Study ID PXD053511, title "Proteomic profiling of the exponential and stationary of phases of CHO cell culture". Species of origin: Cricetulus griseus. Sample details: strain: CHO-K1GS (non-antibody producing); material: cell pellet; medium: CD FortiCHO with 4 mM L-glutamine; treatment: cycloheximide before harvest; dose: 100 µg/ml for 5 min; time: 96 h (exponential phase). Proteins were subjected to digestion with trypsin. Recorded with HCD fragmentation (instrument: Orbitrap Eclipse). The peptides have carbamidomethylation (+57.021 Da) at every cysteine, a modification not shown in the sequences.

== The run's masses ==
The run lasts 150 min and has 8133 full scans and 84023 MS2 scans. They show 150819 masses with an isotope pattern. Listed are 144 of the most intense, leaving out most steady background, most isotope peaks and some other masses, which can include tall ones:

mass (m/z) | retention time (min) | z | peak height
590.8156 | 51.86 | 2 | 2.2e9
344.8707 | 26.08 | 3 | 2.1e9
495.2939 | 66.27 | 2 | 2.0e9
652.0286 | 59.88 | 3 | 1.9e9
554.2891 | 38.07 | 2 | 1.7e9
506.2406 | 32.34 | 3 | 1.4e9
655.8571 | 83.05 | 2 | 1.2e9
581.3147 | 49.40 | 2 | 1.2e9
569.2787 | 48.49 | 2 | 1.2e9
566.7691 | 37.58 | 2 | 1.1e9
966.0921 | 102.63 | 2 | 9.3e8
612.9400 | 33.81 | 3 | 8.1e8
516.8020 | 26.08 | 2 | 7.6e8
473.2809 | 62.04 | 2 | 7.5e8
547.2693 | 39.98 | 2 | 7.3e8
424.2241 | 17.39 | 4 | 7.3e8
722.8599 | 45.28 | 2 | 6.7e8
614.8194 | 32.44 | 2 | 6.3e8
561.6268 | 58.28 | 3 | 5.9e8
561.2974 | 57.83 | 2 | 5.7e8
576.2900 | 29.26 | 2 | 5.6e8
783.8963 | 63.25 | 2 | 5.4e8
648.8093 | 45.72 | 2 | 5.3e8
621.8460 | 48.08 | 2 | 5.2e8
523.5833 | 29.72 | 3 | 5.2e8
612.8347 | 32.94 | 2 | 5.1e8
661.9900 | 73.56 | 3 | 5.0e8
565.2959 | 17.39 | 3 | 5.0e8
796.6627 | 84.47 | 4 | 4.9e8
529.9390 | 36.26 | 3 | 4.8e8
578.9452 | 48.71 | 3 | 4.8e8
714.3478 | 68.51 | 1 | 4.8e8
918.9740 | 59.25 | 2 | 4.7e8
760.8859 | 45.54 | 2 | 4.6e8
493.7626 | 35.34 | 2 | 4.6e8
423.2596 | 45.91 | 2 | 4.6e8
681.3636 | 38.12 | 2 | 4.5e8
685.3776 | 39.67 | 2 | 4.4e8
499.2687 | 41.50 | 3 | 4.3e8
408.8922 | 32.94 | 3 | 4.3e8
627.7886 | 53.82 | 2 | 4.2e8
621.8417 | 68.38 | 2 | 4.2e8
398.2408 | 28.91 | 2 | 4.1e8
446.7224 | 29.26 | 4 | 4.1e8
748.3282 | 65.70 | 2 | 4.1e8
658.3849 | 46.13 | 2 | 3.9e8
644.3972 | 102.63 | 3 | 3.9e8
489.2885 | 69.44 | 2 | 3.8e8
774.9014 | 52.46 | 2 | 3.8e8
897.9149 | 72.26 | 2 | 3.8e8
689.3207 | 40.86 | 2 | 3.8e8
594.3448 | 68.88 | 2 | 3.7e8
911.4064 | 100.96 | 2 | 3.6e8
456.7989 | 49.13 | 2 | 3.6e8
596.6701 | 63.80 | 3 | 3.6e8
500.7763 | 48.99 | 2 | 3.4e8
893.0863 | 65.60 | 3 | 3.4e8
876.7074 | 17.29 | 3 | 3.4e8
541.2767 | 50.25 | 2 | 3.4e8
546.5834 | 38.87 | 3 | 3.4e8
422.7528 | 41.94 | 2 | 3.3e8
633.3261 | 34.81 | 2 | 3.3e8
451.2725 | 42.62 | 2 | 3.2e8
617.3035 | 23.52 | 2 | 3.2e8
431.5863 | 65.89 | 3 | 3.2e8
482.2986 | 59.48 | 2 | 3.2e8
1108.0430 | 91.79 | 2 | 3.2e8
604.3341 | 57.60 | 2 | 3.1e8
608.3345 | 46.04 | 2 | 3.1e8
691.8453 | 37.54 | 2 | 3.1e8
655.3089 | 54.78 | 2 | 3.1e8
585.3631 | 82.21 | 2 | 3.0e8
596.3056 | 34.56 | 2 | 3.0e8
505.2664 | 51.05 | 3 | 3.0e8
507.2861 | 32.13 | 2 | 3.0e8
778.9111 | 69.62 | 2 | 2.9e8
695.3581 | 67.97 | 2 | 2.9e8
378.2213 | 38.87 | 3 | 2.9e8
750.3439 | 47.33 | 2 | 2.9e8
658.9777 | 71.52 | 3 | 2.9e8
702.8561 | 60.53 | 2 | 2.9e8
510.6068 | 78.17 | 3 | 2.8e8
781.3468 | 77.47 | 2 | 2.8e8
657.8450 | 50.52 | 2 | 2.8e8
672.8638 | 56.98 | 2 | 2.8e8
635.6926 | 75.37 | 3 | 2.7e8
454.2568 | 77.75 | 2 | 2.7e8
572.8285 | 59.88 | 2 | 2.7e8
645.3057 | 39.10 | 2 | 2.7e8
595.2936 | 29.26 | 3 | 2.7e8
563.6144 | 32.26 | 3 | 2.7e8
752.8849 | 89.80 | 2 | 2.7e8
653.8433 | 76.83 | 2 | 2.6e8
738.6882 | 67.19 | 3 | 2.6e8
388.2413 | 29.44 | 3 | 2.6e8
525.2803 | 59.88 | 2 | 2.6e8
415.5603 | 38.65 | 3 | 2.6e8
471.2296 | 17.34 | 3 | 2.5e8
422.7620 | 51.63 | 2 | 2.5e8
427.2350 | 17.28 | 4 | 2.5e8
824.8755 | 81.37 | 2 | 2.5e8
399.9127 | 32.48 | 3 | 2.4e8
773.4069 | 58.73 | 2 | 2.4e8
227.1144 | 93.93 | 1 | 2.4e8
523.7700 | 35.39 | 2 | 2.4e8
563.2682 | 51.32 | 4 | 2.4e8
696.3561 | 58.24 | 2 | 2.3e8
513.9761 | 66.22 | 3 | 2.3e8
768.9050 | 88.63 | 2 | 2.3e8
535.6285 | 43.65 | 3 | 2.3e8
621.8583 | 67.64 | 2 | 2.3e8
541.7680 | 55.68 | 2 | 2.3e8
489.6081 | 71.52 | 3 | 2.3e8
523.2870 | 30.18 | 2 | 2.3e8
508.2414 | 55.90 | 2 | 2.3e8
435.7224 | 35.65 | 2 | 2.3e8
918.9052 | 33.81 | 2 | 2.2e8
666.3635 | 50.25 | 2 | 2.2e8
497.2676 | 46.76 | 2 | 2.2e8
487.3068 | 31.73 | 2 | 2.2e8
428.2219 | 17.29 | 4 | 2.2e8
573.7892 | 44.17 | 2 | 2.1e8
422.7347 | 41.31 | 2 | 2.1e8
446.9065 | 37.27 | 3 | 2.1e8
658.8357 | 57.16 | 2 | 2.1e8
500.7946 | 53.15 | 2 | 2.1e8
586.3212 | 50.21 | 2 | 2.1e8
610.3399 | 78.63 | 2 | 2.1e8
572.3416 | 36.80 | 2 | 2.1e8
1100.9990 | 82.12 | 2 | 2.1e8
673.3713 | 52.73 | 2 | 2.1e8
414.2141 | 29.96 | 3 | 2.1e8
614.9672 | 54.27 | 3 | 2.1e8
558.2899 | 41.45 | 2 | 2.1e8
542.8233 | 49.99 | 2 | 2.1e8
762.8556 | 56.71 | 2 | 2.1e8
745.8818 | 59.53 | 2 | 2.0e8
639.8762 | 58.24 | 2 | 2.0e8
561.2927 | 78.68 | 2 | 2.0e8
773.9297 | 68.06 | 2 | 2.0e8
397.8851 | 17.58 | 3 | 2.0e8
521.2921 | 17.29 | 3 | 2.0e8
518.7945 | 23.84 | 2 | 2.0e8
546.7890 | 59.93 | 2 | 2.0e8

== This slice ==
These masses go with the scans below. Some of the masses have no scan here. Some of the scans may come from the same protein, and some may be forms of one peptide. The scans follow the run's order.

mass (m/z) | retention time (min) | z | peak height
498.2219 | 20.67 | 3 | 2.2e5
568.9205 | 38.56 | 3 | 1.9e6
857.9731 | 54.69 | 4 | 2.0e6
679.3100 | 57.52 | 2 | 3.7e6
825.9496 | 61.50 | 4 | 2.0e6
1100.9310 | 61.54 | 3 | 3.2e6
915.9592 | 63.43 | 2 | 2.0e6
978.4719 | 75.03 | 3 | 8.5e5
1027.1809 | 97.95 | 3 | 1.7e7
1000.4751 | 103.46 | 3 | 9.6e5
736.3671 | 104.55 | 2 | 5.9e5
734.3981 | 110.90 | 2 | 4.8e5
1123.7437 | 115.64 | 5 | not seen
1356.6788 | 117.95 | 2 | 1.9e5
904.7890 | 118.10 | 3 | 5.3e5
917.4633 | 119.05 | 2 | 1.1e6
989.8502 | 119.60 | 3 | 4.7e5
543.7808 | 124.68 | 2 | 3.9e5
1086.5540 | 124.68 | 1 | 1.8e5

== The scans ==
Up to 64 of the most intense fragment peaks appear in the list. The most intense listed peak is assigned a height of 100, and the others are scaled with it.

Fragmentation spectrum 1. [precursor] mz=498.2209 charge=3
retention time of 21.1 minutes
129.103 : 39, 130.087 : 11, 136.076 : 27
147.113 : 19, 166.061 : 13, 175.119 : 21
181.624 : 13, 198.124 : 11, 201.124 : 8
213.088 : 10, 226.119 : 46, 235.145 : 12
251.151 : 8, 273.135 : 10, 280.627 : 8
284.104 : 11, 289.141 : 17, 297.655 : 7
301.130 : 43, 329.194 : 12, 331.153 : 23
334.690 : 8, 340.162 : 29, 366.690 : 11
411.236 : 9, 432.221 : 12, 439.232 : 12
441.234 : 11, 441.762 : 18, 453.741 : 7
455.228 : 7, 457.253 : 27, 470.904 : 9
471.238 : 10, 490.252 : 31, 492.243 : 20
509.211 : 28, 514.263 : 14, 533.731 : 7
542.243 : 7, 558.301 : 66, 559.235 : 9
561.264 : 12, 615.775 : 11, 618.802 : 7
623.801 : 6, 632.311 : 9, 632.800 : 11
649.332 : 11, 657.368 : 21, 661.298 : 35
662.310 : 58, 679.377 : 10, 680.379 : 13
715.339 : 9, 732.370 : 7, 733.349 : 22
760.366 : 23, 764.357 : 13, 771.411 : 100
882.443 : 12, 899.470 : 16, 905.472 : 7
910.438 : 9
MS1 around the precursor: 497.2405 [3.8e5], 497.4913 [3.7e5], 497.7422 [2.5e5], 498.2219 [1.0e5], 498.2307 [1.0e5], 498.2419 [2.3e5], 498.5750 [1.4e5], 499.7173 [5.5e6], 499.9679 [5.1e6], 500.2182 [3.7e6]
Putative peptide: no reliable match

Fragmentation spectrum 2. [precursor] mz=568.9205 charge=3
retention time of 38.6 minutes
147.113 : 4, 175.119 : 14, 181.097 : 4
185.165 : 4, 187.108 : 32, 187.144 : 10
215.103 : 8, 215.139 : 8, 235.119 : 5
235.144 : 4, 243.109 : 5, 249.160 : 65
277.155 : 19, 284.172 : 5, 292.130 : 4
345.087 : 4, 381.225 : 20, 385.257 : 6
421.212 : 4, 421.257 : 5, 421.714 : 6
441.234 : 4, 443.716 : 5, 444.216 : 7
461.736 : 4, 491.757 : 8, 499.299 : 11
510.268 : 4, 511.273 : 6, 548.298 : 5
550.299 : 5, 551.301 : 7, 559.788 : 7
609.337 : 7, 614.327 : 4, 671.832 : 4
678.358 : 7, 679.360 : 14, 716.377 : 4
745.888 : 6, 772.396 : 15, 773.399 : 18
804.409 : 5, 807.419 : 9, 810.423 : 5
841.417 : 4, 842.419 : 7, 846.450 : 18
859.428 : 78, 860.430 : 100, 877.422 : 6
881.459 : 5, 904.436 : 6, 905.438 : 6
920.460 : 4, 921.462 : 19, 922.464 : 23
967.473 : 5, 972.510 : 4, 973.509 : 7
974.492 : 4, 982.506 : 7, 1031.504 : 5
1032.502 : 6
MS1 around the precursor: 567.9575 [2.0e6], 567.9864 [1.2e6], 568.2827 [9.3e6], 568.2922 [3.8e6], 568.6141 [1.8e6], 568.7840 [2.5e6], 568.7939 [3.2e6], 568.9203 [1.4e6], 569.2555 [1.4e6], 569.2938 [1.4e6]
Putative peptide: DSCSCLTAAEVHAAGR 0.90
Peak assignments: 175.12 (y1), 345.09 (b3-18), 441.23 (y9(2+)), 491.76 (y10(2+)), 511.27 (y5), 548.30 (y11(2+)), 671.83 (y13(2+)), 810.42 (y8), 881.46 (y9), 982.51 (y10)
Apparently also in the isolation window: DVNQQEFVR/2 at m/z 567.78, with 215.10 (b2), 421.26 (y3), 550.30 (y4), 678.36 (y5), 920.46 (y7)

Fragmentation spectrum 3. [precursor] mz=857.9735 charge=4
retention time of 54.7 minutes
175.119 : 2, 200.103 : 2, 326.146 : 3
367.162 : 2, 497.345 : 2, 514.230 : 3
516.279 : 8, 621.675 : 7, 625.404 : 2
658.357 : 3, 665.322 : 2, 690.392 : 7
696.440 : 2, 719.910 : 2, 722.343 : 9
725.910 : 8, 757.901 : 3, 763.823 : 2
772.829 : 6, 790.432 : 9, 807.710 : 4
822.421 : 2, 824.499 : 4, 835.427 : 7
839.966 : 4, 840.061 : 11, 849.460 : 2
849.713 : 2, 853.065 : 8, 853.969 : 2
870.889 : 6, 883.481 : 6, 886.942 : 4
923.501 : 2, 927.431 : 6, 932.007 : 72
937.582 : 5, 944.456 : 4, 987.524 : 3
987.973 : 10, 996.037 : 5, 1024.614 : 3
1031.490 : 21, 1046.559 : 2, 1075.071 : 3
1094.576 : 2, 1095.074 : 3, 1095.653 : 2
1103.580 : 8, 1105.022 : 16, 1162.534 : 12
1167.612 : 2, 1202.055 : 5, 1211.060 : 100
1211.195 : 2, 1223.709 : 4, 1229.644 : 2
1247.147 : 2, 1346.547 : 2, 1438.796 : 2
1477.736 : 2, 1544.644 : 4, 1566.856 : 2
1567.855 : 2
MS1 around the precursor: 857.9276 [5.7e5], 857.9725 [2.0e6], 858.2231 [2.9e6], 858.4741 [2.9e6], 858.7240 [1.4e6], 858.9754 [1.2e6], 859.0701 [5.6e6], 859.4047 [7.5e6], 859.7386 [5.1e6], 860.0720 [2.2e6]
Putative peptide: KILAAQAQLSAQGGTQPSVEAPAAPRPTATQLTR 0.99
Peak assignments: 175.12 (y1), 497.35 (b5), 621.68 (y18(3+)), 625.40 (b6), 690.39 (y13(2+)), 696.44 (b7), 719.91 (b15(2+)), 725.91 (y14(2+)), 824.50 (b8), 839.97 (y16(2+)), 883.48 (y17(2+)), 923.50 (y18-17(2+)), 932.01 (y18(2+)), 937.58 (b9), 987.52 (y19-17(2+)), 996.04 (y19(2+)), 1024.61 (b10), 1046.56 (y20(2+)), 1075.07 (y21(2+)), 1094.58 (y22-18(2+)), 1095.07 (y22-17(2+)), 1095.65 (b11), 1103.58 (y22(2+)), 1167.61 (y23(2+)), 1223.71 (b12), 1438.80 (b15), 1566.86 (b16), 1567.86 (b16 isotope)

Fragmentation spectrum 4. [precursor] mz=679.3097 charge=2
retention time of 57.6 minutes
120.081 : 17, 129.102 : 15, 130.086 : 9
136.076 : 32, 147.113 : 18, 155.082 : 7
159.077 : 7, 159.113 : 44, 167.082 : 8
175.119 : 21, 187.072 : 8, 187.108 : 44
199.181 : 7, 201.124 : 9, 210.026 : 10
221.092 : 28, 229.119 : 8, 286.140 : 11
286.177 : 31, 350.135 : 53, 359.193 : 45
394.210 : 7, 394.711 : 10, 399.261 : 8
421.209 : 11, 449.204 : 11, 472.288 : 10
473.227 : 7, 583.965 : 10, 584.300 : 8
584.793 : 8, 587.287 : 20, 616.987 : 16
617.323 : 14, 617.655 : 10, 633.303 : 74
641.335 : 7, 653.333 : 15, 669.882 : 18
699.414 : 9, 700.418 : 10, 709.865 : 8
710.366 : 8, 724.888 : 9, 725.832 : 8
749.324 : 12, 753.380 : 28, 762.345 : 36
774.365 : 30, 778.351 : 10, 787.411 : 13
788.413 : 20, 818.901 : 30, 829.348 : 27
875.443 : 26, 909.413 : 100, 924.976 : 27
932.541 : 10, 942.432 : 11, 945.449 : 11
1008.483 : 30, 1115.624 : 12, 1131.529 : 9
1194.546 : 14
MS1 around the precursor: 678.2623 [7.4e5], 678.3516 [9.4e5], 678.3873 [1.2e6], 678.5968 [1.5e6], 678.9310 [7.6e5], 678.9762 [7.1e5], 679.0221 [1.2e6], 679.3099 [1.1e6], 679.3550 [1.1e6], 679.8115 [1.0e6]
Putative peptide: YGEVFEPTMER 0.99
Peak assignments: 120.08 (imm F), 136.08 (imm Y), 175.12 (y1), 221.09 (b2), 286.14 (internal GEV), 350.14 (b3), 421.21 (a4), 449.20 (b4), 633.30 (y5), 762.35 (y6), 909.41 (y7), 1008.48 (y8), 1194.55 (y10)
Apparently also in the isolation window: SVVLMSHLGRPDGVPMPDK/3 at m/z 679.02, with 147.11 (y1), 187.11 (b2), 286.18 (b3), 359.19 (y3), 399.26 (b4), 587.29 (y5)

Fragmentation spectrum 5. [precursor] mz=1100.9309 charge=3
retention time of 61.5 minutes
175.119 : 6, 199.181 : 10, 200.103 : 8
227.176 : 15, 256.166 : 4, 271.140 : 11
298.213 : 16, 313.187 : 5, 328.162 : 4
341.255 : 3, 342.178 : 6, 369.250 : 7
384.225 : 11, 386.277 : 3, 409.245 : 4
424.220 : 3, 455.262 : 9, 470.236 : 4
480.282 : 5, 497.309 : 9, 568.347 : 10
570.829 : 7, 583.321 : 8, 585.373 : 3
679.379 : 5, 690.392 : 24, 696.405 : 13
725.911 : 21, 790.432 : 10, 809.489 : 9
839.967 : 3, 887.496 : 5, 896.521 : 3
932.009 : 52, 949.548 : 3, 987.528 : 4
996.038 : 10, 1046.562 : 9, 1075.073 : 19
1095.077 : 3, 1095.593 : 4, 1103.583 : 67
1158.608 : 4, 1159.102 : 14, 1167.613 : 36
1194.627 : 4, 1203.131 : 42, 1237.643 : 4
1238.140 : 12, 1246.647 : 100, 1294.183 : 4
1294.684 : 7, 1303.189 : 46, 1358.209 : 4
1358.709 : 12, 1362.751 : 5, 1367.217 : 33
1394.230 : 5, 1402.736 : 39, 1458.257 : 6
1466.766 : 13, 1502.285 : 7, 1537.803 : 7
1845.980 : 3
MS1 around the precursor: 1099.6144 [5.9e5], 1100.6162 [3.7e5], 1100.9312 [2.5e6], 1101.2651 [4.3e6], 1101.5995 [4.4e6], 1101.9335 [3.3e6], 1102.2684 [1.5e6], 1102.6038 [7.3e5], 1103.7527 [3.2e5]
Relative to scan 3, this peptide measures about 128.09 Da lighter. The peaks in common include scan 3's y14(2+), y16(2+), y18(2+), y19(2+), y20(2+), y21(2+), y22(2+) and y23(2+). Shifted by that mass: that scan's b5 to 369.25 (b4 here), b6 to 497.31 (b5 here), b7 to 568.35 (b6 here), b8 to 696.41 (b7 here), b9 to 809.49 (b8 here).
Putative peptide: ILAAQAQLSAQGGTQPSVEAPAAPRPTATQLTR 0.99
Peak assignments: 175.12 (y1), 199.18 (a2), 200.10 (internal AQ), 227.18 (b2), 256.17 (internal LAA), 271.14 (internal AAQ), 298.21 (b3), 313.19 (internal AQL), 328.16 (internal QAQ), 341.26 (a4), 342.18 (internal AAQA), 369.25 (b4), 384.23 (internal LAAQ), 480.28 (b5-17), 497.31 (b5), 568.35 (b6), 570.83 (y10(2+)), 679.38 (b7-17), 690.39 (y13(2+)), 696.41 (b7), 725.91 (y14(2+)), 809.49 (b8), 839.97 (y16(2+)), 887.50 (y8), 896.52 (b9), 932.01 (y18(2+)), 949.55 (b10-18), 987.53 (y19-17(2+)), 996.04 (y19(2+)), 1046.56 (y20(2+)), 1075.07 (y21(2+)), 1095.08 (y22-17(2+)), 1103.58 (y22(2+)), 1158.61 (y23-18(2+)), 1159.10 (y23-17(2+)), 1167.61 (y23(2+)), 1194.63 (y24-17(2+)), 1203.13 (y24(2+)), 1237.64 (y25-18(2+)), 1238.14 (y25-17(2+)), 1246.65 (y25(2+)), 1294.18 (y26-18(2+)), 1294.68 (y26-17(2+)), 1303.19 (y26(2+)), 1358.21 (y27-18(2+)), 1358.71 (y27-17(2+)), 1362.75 (y13-17), 1367.22 (y27(2+)), 1394.23 (y28-17(2+)), 1402.74 (y28(2+)), 1458.26 (y29-17(2+)), 1466.77 (y29(2+)), 1502.29 (y30(2+)), 1537.80 (y31(2+)), 1845.98 (y18-17)

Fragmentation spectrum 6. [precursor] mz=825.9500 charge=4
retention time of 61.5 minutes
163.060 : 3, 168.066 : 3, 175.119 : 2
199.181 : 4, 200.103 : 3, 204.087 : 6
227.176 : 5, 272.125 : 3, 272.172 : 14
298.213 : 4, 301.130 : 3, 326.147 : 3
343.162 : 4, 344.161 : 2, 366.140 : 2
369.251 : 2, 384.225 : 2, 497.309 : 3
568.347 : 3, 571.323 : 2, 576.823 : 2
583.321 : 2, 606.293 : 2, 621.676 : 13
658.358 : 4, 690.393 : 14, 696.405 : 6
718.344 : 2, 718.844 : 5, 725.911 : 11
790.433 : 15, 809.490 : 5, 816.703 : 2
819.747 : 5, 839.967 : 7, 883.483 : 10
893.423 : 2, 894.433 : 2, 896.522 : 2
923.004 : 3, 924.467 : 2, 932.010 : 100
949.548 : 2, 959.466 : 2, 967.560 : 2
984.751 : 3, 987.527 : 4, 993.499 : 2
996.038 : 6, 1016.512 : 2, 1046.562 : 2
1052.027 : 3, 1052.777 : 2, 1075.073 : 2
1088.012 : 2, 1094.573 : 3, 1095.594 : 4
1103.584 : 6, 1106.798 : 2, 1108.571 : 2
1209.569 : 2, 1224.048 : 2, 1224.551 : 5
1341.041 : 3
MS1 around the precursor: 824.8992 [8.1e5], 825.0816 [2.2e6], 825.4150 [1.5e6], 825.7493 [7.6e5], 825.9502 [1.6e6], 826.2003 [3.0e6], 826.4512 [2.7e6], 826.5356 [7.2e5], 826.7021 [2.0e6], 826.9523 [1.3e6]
Same neutral mass as scan 5, in a different charge state and at about the same time. The peaks in common include that scan's y13(2+), y14(2+), y16(2+), y18(2+), y19(2+), y20(2+), y21(2+) and y22(2+).
Putative peptide: ILAAQAQLSAQGGTQPSVEAPAAPRPTATQLTR 0.98
Peak assignments: 175.12 (y1), 199.18 (a2), 200.10 (internal AQ), 227.18 (b2), 298.21 (b3), 369.25 (b4), 384.23 (internal LAAQ), 497.31 (b5), 568.35 (b6), 621.68 (y18(3+)), 690.39 (y13(2+)), 696.41 (b7), 725.91 (y14(2+)), 809.49 (b8), 839.97 (y16(2+)), 883.48 (y17(2+)), 896.52 (b9), 923.00 (y18-18(2+)), 932.01 (y18(2+)), 949.55 (b10-18), 967.56 (b10), 987.53 (y19-17(2+)), 996.04 (y19(2+)), 1046.56 (y20(2+)), 1075.07 (y21(2+)), 1094.57 (y22-18(2+)), 1103.58 (y22(2+))

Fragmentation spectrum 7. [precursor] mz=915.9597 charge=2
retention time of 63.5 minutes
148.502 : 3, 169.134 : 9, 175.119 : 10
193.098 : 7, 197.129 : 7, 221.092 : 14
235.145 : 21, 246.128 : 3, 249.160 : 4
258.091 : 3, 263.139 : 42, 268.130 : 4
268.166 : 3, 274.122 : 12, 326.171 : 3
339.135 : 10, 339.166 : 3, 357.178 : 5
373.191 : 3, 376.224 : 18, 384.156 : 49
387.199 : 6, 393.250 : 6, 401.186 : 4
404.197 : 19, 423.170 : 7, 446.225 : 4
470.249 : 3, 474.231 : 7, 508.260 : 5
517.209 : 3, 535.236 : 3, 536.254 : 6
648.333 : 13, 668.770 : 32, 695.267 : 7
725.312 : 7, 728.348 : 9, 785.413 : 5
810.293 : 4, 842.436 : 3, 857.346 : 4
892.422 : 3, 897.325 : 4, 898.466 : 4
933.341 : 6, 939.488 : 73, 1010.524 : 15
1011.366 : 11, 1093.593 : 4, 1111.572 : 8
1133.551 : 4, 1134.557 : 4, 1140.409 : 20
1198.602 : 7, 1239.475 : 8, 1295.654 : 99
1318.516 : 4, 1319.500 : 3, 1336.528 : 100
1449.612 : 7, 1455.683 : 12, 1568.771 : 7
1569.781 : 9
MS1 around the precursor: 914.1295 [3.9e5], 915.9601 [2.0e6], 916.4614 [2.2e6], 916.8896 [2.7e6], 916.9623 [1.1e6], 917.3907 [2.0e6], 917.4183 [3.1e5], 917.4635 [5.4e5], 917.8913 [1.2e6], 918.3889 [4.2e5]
Putative peptide: YVLCPSTAPGPTLSPDR 0.99
Peak assignments: 175.12 (y1), 235.15 (a2), 246.13 (internal LC-28), 258.09 (internal CP), 263.14 (b2), 274.12 (internal LC), 357.18 (internal PSTA), 373.19 (internal VLC), 376.22 (b3), 387.20 (y3), 470.25 (y9(2+)), 474.23 (y4), 508.26 (a4), 536.25 (b4), 648.33 (y13(2+)), 728.35 (y14(2+)), 785.41 (y7), 842.44 (y8), 892.42 (b8), 939.49 (y9), 1010.52 (y10), 1111.57 (y11), 1198.60 (y12), 1295.65 (y13), 1455.68 (y14), 1568.77 (y15), 1569.78 (y15 isotope)
Apparently also in the isolation window: GYYLPVENSDCMPCK/2 at m/z 916.89, with 221.09 (b2), 384.16 (b3), 404.20 (y3), 535.24 (y4), 695.27 (y5), 810.29 (y6), 897.33 (y7), 1011.37 (y8), 1140.41 (y9), 1239.48 (y10), 1336.53 (y11), 1449.61 (y12)

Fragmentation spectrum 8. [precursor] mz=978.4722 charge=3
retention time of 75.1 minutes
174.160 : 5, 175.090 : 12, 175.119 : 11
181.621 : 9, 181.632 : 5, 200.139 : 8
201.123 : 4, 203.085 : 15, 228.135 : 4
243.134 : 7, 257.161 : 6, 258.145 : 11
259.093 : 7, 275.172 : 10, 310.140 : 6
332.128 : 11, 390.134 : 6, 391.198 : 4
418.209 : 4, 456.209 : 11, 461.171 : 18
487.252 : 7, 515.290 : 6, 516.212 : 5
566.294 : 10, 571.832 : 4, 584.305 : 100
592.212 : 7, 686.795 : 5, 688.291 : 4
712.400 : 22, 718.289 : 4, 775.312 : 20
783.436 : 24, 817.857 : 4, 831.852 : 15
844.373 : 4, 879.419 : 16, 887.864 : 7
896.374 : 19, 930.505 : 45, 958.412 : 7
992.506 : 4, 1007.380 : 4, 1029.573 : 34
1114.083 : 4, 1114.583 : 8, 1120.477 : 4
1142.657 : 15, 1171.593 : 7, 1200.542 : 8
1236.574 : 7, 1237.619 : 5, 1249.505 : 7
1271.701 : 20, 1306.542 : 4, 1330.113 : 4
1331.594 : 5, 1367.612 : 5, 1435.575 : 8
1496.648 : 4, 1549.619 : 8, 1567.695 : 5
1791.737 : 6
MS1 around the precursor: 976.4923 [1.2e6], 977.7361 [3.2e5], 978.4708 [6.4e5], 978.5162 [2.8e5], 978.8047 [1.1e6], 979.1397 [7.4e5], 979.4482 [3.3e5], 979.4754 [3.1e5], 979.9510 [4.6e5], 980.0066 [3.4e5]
Putative peptide: unassigned

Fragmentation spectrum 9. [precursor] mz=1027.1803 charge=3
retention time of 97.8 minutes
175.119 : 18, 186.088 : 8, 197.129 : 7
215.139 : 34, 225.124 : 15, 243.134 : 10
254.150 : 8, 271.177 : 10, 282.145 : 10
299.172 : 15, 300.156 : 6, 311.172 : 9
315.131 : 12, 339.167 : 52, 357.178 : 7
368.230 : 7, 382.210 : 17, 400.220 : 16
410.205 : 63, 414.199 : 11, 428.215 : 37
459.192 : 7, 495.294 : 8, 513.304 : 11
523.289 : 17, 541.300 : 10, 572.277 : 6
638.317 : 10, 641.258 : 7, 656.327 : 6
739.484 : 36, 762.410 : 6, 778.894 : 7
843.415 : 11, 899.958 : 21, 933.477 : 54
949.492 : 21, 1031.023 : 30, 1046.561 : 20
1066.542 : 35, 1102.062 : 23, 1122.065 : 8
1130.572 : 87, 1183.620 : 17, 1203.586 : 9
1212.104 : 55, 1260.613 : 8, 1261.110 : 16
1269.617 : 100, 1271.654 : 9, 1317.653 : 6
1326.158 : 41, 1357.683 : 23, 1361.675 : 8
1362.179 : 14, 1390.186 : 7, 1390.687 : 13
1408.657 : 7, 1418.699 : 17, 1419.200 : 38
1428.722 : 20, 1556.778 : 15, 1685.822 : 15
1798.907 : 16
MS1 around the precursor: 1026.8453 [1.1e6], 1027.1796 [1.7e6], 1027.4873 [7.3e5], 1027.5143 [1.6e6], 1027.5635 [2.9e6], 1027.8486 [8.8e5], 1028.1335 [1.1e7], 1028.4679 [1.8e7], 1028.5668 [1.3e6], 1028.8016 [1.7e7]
Putative peptide: unknown
Several fragments fit a peptide of similar m/z: ELGGAIDYGAAYVLEQASSHIGNSTQTAVR/3 at m/z 1026.85, with 175.12 (y1), 243.13 (b2), 300.16 (b3), 357.18 (b4), 428.22 (b5), 541.30 (b6), 656.33 (b7), 762.41 (y7), 933.48 (y9), 1046.56 (y10), 1183.62 (y11), 1357.68 (y13), 1428.72 (y14), 1556.78 (y15), 1685.82 (y16), 1798.91 (y17)

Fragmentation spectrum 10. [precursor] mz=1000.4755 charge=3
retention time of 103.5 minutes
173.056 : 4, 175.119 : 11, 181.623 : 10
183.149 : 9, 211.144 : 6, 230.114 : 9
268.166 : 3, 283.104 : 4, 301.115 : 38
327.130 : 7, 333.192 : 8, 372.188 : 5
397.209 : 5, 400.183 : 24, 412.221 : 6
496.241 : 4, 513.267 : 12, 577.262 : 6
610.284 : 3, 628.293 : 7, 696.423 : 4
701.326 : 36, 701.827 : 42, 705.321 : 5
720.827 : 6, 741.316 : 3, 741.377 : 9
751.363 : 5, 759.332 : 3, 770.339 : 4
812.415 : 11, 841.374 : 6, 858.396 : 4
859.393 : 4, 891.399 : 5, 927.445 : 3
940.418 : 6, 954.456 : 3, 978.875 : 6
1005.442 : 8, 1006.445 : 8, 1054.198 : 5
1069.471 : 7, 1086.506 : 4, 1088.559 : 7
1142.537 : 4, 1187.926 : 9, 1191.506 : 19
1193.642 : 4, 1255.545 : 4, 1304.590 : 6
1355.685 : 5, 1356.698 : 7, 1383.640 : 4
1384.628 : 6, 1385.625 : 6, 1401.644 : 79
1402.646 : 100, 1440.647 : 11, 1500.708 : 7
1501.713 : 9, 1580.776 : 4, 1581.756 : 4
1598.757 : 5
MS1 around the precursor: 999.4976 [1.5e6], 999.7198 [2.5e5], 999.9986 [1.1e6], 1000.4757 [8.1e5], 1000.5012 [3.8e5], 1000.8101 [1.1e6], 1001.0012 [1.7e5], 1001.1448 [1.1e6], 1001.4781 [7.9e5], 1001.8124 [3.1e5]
Putative peptide: DGQVLDLADNTQTQVPLGENWQDEWK 0.99
Peak assignments: 173.06 (b2), 183.15 (internal PL-28), 211.14 (internal PL), 230.11 (internal TQ), 268.17 (internal PLG), 283.10 (b3-18), 301.12 (b3), 333.19 (y2), 372.19 (a4), 397.21 (internal PLGE), 400.18 (b4), 496.24 (b5-17), 513.27 (b5), 577.26 (y4), 610.28 (b6-18), 628.29 (b6), 701.33 (y11(2+)), 701.83 (y11(2+) isotope), 705.32 (y5), 741.38 (b7), 812.42 (b8), 891.40 (y6), 927.45 (b9), 1005.44 (y7), 1006.45 (y7 isotope), 1142.54 (b11), 1191.51 (y9), 1304.59 (y10), 1383.64 (y11-18), 1384.63 (y11-17), 1385.63 (y11-17 isotope), 1401.64 (y11), 1402.65 (y11 isotope), 1500.71 (y12), 1501.71 (y12 isotope), 1598.76 (b15)

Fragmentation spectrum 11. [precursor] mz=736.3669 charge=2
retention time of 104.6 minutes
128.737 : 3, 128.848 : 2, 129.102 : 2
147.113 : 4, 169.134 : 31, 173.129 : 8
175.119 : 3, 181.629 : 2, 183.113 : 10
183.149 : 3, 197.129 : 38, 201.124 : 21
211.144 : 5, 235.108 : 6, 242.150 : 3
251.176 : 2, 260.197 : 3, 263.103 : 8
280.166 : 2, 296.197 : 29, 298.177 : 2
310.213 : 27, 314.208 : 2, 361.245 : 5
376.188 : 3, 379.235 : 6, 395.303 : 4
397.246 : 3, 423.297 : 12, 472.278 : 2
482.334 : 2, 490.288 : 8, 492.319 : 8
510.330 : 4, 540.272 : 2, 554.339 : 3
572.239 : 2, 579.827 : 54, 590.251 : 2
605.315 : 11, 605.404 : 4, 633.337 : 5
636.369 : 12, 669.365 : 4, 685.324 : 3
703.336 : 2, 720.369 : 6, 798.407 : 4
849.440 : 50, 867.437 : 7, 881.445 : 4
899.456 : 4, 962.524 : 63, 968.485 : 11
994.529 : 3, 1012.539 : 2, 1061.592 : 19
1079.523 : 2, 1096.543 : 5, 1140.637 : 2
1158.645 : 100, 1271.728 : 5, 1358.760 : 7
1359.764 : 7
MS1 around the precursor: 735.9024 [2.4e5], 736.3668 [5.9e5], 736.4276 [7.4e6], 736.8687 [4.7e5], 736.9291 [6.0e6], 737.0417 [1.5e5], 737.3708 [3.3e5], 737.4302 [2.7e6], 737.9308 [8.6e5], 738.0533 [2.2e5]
Putative peptide: DFLQTFSPDVFR 0.98
Peak assignments: 175.12 (y1), 235.11 (a2), 263.10 (b2), 376.19 (b3), 605.32 (y10(2+)), 633.34 (y5), 703.34 (y6-17), 720.37 (y6), 867.44 (y7), 968.49 (y8), 1079.52 (y9-17), 1096.54 (y9)
Apparently also in the isolation window: ISLPVILMDETLK/2 at m/z 736.43, with 147.11 (y1), 201.12 (b2), 260.20 (y2), 314.21 (b3), 361.25 (y3), 490.29 (y4), 510.33 (b5), 849.44 (y7), 962.52 (y8), 1061.59 (y9), 1158.65 (y10), 1271.73 (y11), 1358.76 (y12)

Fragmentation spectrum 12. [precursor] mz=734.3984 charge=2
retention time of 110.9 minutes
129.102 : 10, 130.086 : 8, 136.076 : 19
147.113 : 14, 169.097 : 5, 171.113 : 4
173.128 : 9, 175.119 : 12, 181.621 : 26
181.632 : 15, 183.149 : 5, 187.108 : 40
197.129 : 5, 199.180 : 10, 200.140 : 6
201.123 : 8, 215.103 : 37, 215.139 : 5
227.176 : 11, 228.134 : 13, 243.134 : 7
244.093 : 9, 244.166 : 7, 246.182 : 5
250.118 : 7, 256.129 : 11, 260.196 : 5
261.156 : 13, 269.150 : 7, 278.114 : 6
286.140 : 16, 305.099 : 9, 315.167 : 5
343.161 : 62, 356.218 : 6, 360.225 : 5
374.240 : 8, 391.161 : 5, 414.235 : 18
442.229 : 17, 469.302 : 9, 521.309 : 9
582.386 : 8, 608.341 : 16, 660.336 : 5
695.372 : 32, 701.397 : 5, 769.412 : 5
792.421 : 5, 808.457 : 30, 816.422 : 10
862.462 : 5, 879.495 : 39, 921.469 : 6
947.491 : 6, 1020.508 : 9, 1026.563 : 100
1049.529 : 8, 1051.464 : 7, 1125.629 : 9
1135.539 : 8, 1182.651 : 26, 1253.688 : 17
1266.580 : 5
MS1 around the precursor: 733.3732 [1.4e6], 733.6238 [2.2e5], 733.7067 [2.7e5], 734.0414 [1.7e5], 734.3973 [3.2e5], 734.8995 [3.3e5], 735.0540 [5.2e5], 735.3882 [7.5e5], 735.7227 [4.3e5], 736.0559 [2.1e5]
Putative peptide: DVAGVFALSSFLNK 0.99
Peak assignments: 129.10 (y1-18), 130.09 (y1-17), 147.11 (y1), 171.11 (internal VA), 173.13 (internal LS-28), 187.11 (a2), 200.14 (internal LN-28), 201.12 (internal LS), 215.10 (b2), 228.13 (internal LN), 261.16 (y2), 286.14 (b3), 315.17 (a4), 343.16 (b4), 374.24 (y3), 414.24 (a5), 442.23 (b5), 521.31 (y4), 608.34 (y5), 660.34 (b7), 695.37 (y6), 808.46 (y7), 862.46 (y8-17), 879.50 (y8), 947.49 (b10), 1026.56 (y9), 1125.63 (y10), 1182.65 (y11), 1253.69 (y12)

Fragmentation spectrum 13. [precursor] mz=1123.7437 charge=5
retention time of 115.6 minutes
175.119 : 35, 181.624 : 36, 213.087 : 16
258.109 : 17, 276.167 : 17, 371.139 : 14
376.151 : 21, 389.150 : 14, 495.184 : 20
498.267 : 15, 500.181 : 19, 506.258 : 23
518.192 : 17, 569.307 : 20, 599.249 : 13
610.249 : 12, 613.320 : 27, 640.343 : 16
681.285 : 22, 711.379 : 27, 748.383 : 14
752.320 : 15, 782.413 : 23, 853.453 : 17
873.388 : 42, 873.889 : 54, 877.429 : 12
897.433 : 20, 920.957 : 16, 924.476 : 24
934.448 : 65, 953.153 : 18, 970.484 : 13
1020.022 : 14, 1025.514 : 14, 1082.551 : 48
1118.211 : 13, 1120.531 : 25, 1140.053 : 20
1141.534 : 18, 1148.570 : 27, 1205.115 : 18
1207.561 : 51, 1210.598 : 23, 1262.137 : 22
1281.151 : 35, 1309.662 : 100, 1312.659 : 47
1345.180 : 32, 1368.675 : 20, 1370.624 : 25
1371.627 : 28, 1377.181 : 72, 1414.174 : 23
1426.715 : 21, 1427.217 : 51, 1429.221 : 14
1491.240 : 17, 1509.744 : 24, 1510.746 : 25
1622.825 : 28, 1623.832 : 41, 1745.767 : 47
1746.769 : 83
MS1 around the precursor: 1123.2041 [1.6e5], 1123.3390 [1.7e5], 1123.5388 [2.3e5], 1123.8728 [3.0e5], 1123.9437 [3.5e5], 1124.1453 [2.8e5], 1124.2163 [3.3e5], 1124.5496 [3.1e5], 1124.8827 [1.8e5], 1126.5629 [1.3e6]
Putative peptide: no confident match
Several fragments fit a peptide of similar m/z: LGALEEPDVTGQLADLPDYYSWGEELTETR/3 at m/z 1123.20, with 175.12 (y1), 276.17 (y2), 506.26 (y4), 613.32 (b6), 748.38 (y6), 877.43 (y7), 934.45 (y8), 1025.51 (b10), 1120.53 (y9), 1207.56 (y10), 1210.60 (b12), 1370.62 (y11), 1509.74 (b15), 1622.83 (b16), 1745.77 (y14)

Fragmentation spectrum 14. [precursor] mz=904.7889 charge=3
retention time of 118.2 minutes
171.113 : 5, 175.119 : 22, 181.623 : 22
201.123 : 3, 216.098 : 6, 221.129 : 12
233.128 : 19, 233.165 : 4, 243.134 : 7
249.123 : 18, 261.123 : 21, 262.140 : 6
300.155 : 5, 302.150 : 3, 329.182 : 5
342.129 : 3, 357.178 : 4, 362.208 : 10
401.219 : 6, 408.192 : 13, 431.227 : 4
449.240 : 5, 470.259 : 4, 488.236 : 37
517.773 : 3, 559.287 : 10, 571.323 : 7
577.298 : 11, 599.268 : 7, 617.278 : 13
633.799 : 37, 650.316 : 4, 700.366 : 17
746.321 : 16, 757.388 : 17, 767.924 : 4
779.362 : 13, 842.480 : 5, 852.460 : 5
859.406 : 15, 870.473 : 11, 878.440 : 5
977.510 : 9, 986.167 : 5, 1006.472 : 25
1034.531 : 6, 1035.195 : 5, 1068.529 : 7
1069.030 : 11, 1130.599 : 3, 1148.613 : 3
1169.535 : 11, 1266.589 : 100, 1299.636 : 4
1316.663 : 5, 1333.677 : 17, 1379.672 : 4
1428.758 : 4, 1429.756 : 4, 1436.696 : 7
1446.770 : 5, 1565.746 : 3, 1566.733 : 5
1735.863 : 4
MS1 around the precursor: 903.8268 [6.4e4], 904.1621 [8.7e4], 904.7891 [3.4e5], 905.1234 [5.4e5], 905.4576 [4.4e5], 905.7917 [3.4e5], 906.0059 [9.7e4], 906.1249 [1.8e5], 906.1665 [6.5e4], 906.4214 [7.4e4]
Putative peptide: TFLSQPGFVGLEGLPYFLEEPEDK 0.99
Peak assignments: 171.11 (internal GL), 201.12 (internal LS), 216.10 (internal SQ), 221.13 (a2), 233.13 (internal PY-28), 243.13 (internal LE), 249.12 (b2), 261.12 (internal PY), 262.14 (y2), 300.16 (internal GLE), 302.15 (internal PGF), 329.18 (internal LSQ), 342.13 (internal PED), 357.18 (internal GLEG), 362.21 (b3), 401.22 (internal PGFV), 408.19 (internal PYF), 431.23 (b4-18), 449.24 (b4), 488.24 (y4), 559.29 (b5-18), 571.32 (internal PGFVGL), 577.30 (b5), 599.27 (y5-18), 617.28 (y5), 633.80 (y10(2+)), 650.32 (internal PYFLE), 746.32 (y6), 779.36 (internal PYFLEE), 859.41 (y7), 878.44 (b8), 977.51 (b9), 1006.47 (y8), 1034.53 (b10), 1068.53 (y19(2+)), 1069.03 (y19(2+) isotope), 1130.60 (b11-17), 1169.54 (y9), 1266.59 (y10), 1316.66 (b13-17), 1333.68 (b13), 1379.67 (y11), 1428.76 (b14-18), 1429.76 (b14-18 isotope), 1436.70 (y12), 1446.77 (b14), 1565.75 (y13)

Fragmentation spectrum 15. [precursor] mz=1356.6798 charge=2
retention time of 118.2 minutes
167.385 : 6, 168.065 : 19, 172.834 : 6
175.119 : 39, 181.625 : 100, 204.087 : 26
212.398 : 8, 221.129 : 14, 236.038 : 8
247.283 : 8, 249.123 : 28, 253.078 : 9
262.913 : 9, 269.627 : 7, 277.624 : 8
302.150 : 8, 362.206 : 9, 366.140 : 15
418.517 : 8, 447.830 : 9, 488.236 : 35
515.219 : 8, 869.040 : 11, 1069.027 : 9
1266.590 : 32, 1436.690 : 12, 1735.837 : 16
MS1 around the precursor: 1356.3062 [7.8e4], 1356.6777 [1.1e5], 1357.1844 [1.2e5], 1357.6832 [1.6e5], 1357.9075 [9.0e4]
The same neutral mass as scan 14, in a different charge state and at about the same time. Recurring here: that scan's b2, b3, y4, y10 and y12.
Putative peptide: TFLSQPGFVGLEGLPYFLEEPEDK 0.90
Peak assignments: 221.13 (a2), 249.12 (b2), 302.15 (internal PGF), 362.21 (b3), 488.24 (y4), 1266.59 (y10), 1436.69 (y12), 1735.84 (y15)

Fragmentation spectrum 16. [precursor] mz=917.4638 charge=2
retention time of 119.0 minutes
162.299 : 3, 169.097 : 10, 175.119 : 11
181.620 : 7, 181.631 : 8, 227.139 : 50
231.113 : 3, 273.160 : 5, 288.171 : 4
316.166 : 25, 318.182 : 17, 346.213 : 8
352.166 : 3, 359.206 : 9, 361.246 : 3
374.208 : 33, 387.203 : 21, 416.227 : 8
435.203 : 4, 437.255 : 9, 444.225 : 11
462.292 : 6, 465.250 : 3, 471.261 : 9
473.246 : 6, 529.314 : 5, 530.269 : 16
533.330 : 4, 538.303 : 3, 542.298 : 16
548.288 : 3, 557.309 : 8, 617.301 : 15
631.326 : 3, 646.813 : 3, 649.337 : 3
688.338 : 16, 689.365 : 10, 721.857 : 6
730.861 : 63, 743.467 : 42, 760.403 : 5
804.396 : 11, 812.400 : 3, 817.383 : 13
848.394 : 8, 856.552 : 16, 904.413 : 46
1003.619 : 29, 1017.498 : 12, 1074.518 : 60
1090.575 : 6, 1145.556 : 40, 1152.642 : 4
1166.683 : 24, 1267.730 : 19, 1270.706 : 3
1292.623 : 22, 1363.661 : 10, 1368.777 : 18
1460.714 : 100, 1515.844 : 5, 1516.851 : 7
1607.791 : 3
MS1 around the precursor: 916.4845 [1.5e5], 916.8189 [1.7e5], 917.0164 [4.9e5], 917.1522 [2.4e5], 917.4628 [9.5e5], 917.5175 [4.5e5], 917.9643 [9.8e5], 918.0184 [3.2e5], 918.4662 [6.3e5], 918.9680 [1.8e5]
Putative peptide: [Acetyl]-ALFPAFAGLSEASGGGPSR 0.99
Peak assignments: 169.10 (internal PA), 175.12 (y1), 227.14 (b2), 316.17 (internal FPA), 346.21 (a3), 359.21 (y3), 374.21 (b3), 387.20 (internal PAFA), 416.23 (y4), 444.23 (internal PAFAG), 471.26 (b4), 473.25 (y5), 530.27 (y6), 542.30 (b5), 557.31 (internal PAFAGL), 617.30 (y7), 646.81 (y14(2+)), 688.34 (y8), 689.37 (b6), 721.86 (y16-18(2+)), 730.86 (y16(2+)), 760.40 (b7), 804.40 (y17(2+)), 817.38 (y9), 904.41 (y10), 1017.50 (y11), 1074.52 (y12), 1145.56 (y13), 1292.62 (y14), 1363.66 (y15), 1460.71 (y16), 1607.79 (y17)
Apparently also in the isolation window: LGFFTTYFLPLATTLK/2 at m/z 917.02, with 318.18 (b3), 361.25 (y3), 462.29 (y4), 465.25 (b4), 533.33 (y5), 743.47 (y7), 856.55 (y8), 1003.62 (y9), 1166.68 (y10), 1267.73 (y11), 1368.78 (y12), 1515.84 (y13)

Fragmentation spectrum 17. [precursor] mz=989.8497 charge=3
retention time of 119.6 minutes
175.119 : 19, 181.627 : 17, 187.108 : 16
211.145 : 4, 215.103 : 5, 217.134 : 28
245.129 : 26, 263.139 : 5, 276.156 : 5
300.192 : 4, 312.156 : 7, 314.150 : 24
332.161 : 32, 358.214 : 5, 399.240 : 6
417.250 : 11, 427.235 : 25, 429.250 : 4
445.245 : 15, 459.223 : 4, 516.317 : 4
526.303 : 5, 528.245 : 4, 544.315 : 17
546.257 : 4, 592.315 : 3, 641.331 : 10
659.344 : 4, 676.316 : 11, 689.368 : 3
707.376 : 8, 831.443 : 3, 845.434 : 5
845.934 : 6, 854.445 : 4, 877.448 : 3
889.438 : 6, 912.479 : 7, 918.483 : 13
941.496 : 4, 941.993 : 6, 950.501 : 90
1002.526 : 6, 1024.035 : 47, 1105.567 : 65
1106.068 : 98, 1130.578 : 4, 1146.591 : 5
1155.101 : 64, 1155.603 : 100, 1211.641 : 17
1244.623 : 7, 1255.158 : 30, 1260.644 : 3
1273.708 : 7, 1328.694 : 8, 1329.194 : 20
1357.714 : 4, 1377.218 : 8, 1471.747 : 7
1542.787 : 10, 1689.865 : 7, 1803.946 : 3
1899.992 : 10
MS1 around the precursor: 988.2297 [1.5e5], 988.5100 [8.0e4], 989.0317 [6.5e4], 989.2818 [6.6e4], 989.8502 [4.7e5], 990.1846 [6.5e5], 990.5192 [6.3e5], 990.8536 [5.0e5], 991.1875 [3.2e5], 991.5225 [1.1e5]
Putative peptide: DVPFSIVYFPLFANLNQLGRPSSEEK 0.99
Peak assignments: 187.11 (a2), 211.15 (internal PL), 215.10 (b2), 217.13 (internal PF-28), 245.13 (internal PF), 263.14 (internal VY), 276.16 (y2), 300.19 (internal SIV), 312.16 (b3), 314.15 (internal PFS-18), 332.16 (internal PFS), 358.21 (internal FPL), 429.25 (internal PLFA), 445.25 (internal PFSI), 459.22 (b4), 528.25 (b5-18), 544.32 (internal PFSIV), 546.26 (b5), 641.33 (b6-18), 659.34 (b6), 676.32 (y6), 707.38 (internal PFSIVY), 845.43 (y15(2+)), 845.93 (y15(2+) isotope), 889.44 (y8), 918.48 (y24(3+)), 941.50 (y17-18(2+)), 941.99 (y17-17(2+)), 950.50 (y17(2+)), 1002.53 (y9), 1024.04 (y18(2+)), 1105.57 (y19(2+)), 1106.07 (y19(2+) isotope), 1130.58 (y10), 1155.10 (y20(2+)), 1155.60 (y20(2+) isotope), 1211.64 (y21(2+)), 1244.62 (y11), 1255.16 (y22(2+)), 1328.69 (y23(2+)), 1329.19 (y23(2+) isotope), 1357.71 (y12), 1377.22 (y24(2+)), 1471.75 (y13), 1542.79 (y14), 1689.87 (y15), 1899.99 (y17)

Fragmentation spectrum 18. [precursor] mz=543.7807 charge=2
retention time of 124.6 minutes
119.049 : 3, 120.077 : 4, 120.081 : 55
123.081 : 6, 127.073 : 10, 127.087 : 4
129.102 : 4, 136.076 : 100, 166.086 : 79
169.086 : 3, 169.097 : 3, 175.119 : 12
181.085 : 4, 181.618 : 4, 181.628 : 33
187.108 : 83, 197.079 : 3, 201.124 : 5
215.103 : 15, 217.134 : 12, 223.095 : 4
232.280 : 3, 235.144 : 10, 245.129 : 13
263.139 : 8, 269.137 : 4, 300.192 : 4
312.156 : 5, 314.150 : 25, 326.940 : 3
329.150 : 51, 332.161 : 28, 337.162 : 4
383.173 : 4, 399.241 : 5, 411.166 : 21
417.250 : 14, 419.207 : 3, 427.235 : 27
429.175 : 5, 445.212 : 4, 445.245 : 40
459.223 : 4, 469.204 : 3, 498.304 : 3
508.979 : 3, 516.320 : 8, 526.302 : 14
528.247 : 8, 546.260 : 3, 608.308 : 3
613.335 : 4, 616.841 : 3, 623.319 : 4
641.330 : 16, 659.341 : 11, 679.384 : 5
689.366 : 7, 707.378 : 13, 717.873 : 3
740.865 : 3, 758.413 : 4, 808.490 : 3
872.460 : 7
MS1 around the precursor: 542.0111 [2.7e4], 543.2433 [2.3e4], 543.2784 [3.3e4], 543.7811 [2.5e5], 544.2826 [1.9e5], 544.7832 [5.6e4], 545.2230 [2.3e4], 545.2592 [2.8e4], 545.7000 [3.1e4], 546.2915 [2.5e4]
Compared with scan 17, the neutral mass is about 1880.98 Da lighter. Recurring here: that scan's b2, b3, b4, b5 and b6.
Putative peptide: DVPFSIVYF 0.99
Peak assignments: 120.08 (imm F), 136.08 (imm Y), 166.09 (y1), 187.11 (a2), 201.12 (internal SI), 215.10 (b2), 217.13 (internal PF-28), 235.14 (internal VY-28), 245.13 (internal PF), 263.14 (internal VY), 300.19 (internal SIV), 312.16 (b3), 314.15 (internal PFS-18), 329.15 (y2), 332.16 (internal PFS), 445.25 (internal PFSI), 459.22 (b4), 528.25 (b5-18), 546.26 (b5), 641.33 (b6-18), 659.34 (b6), 707.38 (internal PFSIVY), 758.41 (b7), 872.46 (y7)

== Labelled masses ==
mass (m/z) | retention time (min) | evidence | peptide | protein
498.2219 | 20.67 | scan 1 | unknown | -
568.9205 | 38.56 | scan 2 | DSCSCLTAAEVHAAGR | Axl
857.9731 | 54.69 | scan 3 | KILAAQAQLSAQGGTQPSVEAPAAPRPTATQLTR | Slc25a22
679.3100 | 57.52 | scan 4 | YGEVFEPTMER | Axl
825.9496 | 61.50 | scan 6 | ILAAQAQLSAQGGTQPSVEAPAAPRPTATQLTR | Slc25a22
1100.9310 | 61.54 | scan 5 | ILAAQAQLSAQGGTQPSVEAPAAPRPTATQLTR | Slc25a22
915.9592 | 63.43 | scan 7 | YVLCPSTAPGPTLSPDR | Axl
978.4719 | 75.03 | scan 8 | unknown | -
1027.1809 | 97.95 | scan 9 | unknown | -
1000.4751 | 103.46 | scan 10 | DGQVLDLADNTQTQVPLGENWQDEWK | Axl
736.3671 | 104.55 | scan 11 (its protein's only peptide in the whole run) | DFLQTFSPDVFR | Cars2 (rests on one peptide)
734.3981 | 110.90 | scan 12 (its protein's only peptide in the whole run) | DVAGVFALSSFLNK | Lyplal1 (rests on one peptide)
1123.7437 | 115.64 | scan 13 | unknown | -
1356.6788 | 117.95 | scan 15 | TFLSQPGFVGLEGLPYFLEEPEDK | Axl
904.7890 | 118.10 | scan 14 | TFLSQPGFVGLEGLPYFLEEPEDK | Axl
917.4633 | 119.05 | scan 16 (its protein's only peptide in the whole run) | [Acetyl]-ALFPAFAGLSEASGGGPSR | Nuclear exosome regulator NRDE2 (A0A8C2MAL4) (rests on one peptide)
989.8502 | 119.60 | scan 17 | DVPFSIVYFPLFANLNQLGRPSSEEK | Slc25a22
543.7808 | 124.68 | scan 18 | DVPFSIVYF | Slc25a22
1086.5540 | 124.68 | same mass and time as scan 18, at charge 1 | DVPFSIVYF | Slc25a22

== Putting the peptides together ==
- Scans 2, 4, 7, 10, 14 and 15: 5 peptides of Tyrosine-protein kinase receptor UFO (Axl, A0A9J7GHS8). These scans cover residues 66-91, 119-142, 475-485 and 844-876 of its 888 residues.
- Scans 3, 5, 6, 17 and 18: 4 peptides of Mitochondrial glutamate carrier 1 (Slc25a22, G3I3H0). These scans cover residues 142-175 and 197-222 of its 323 residues.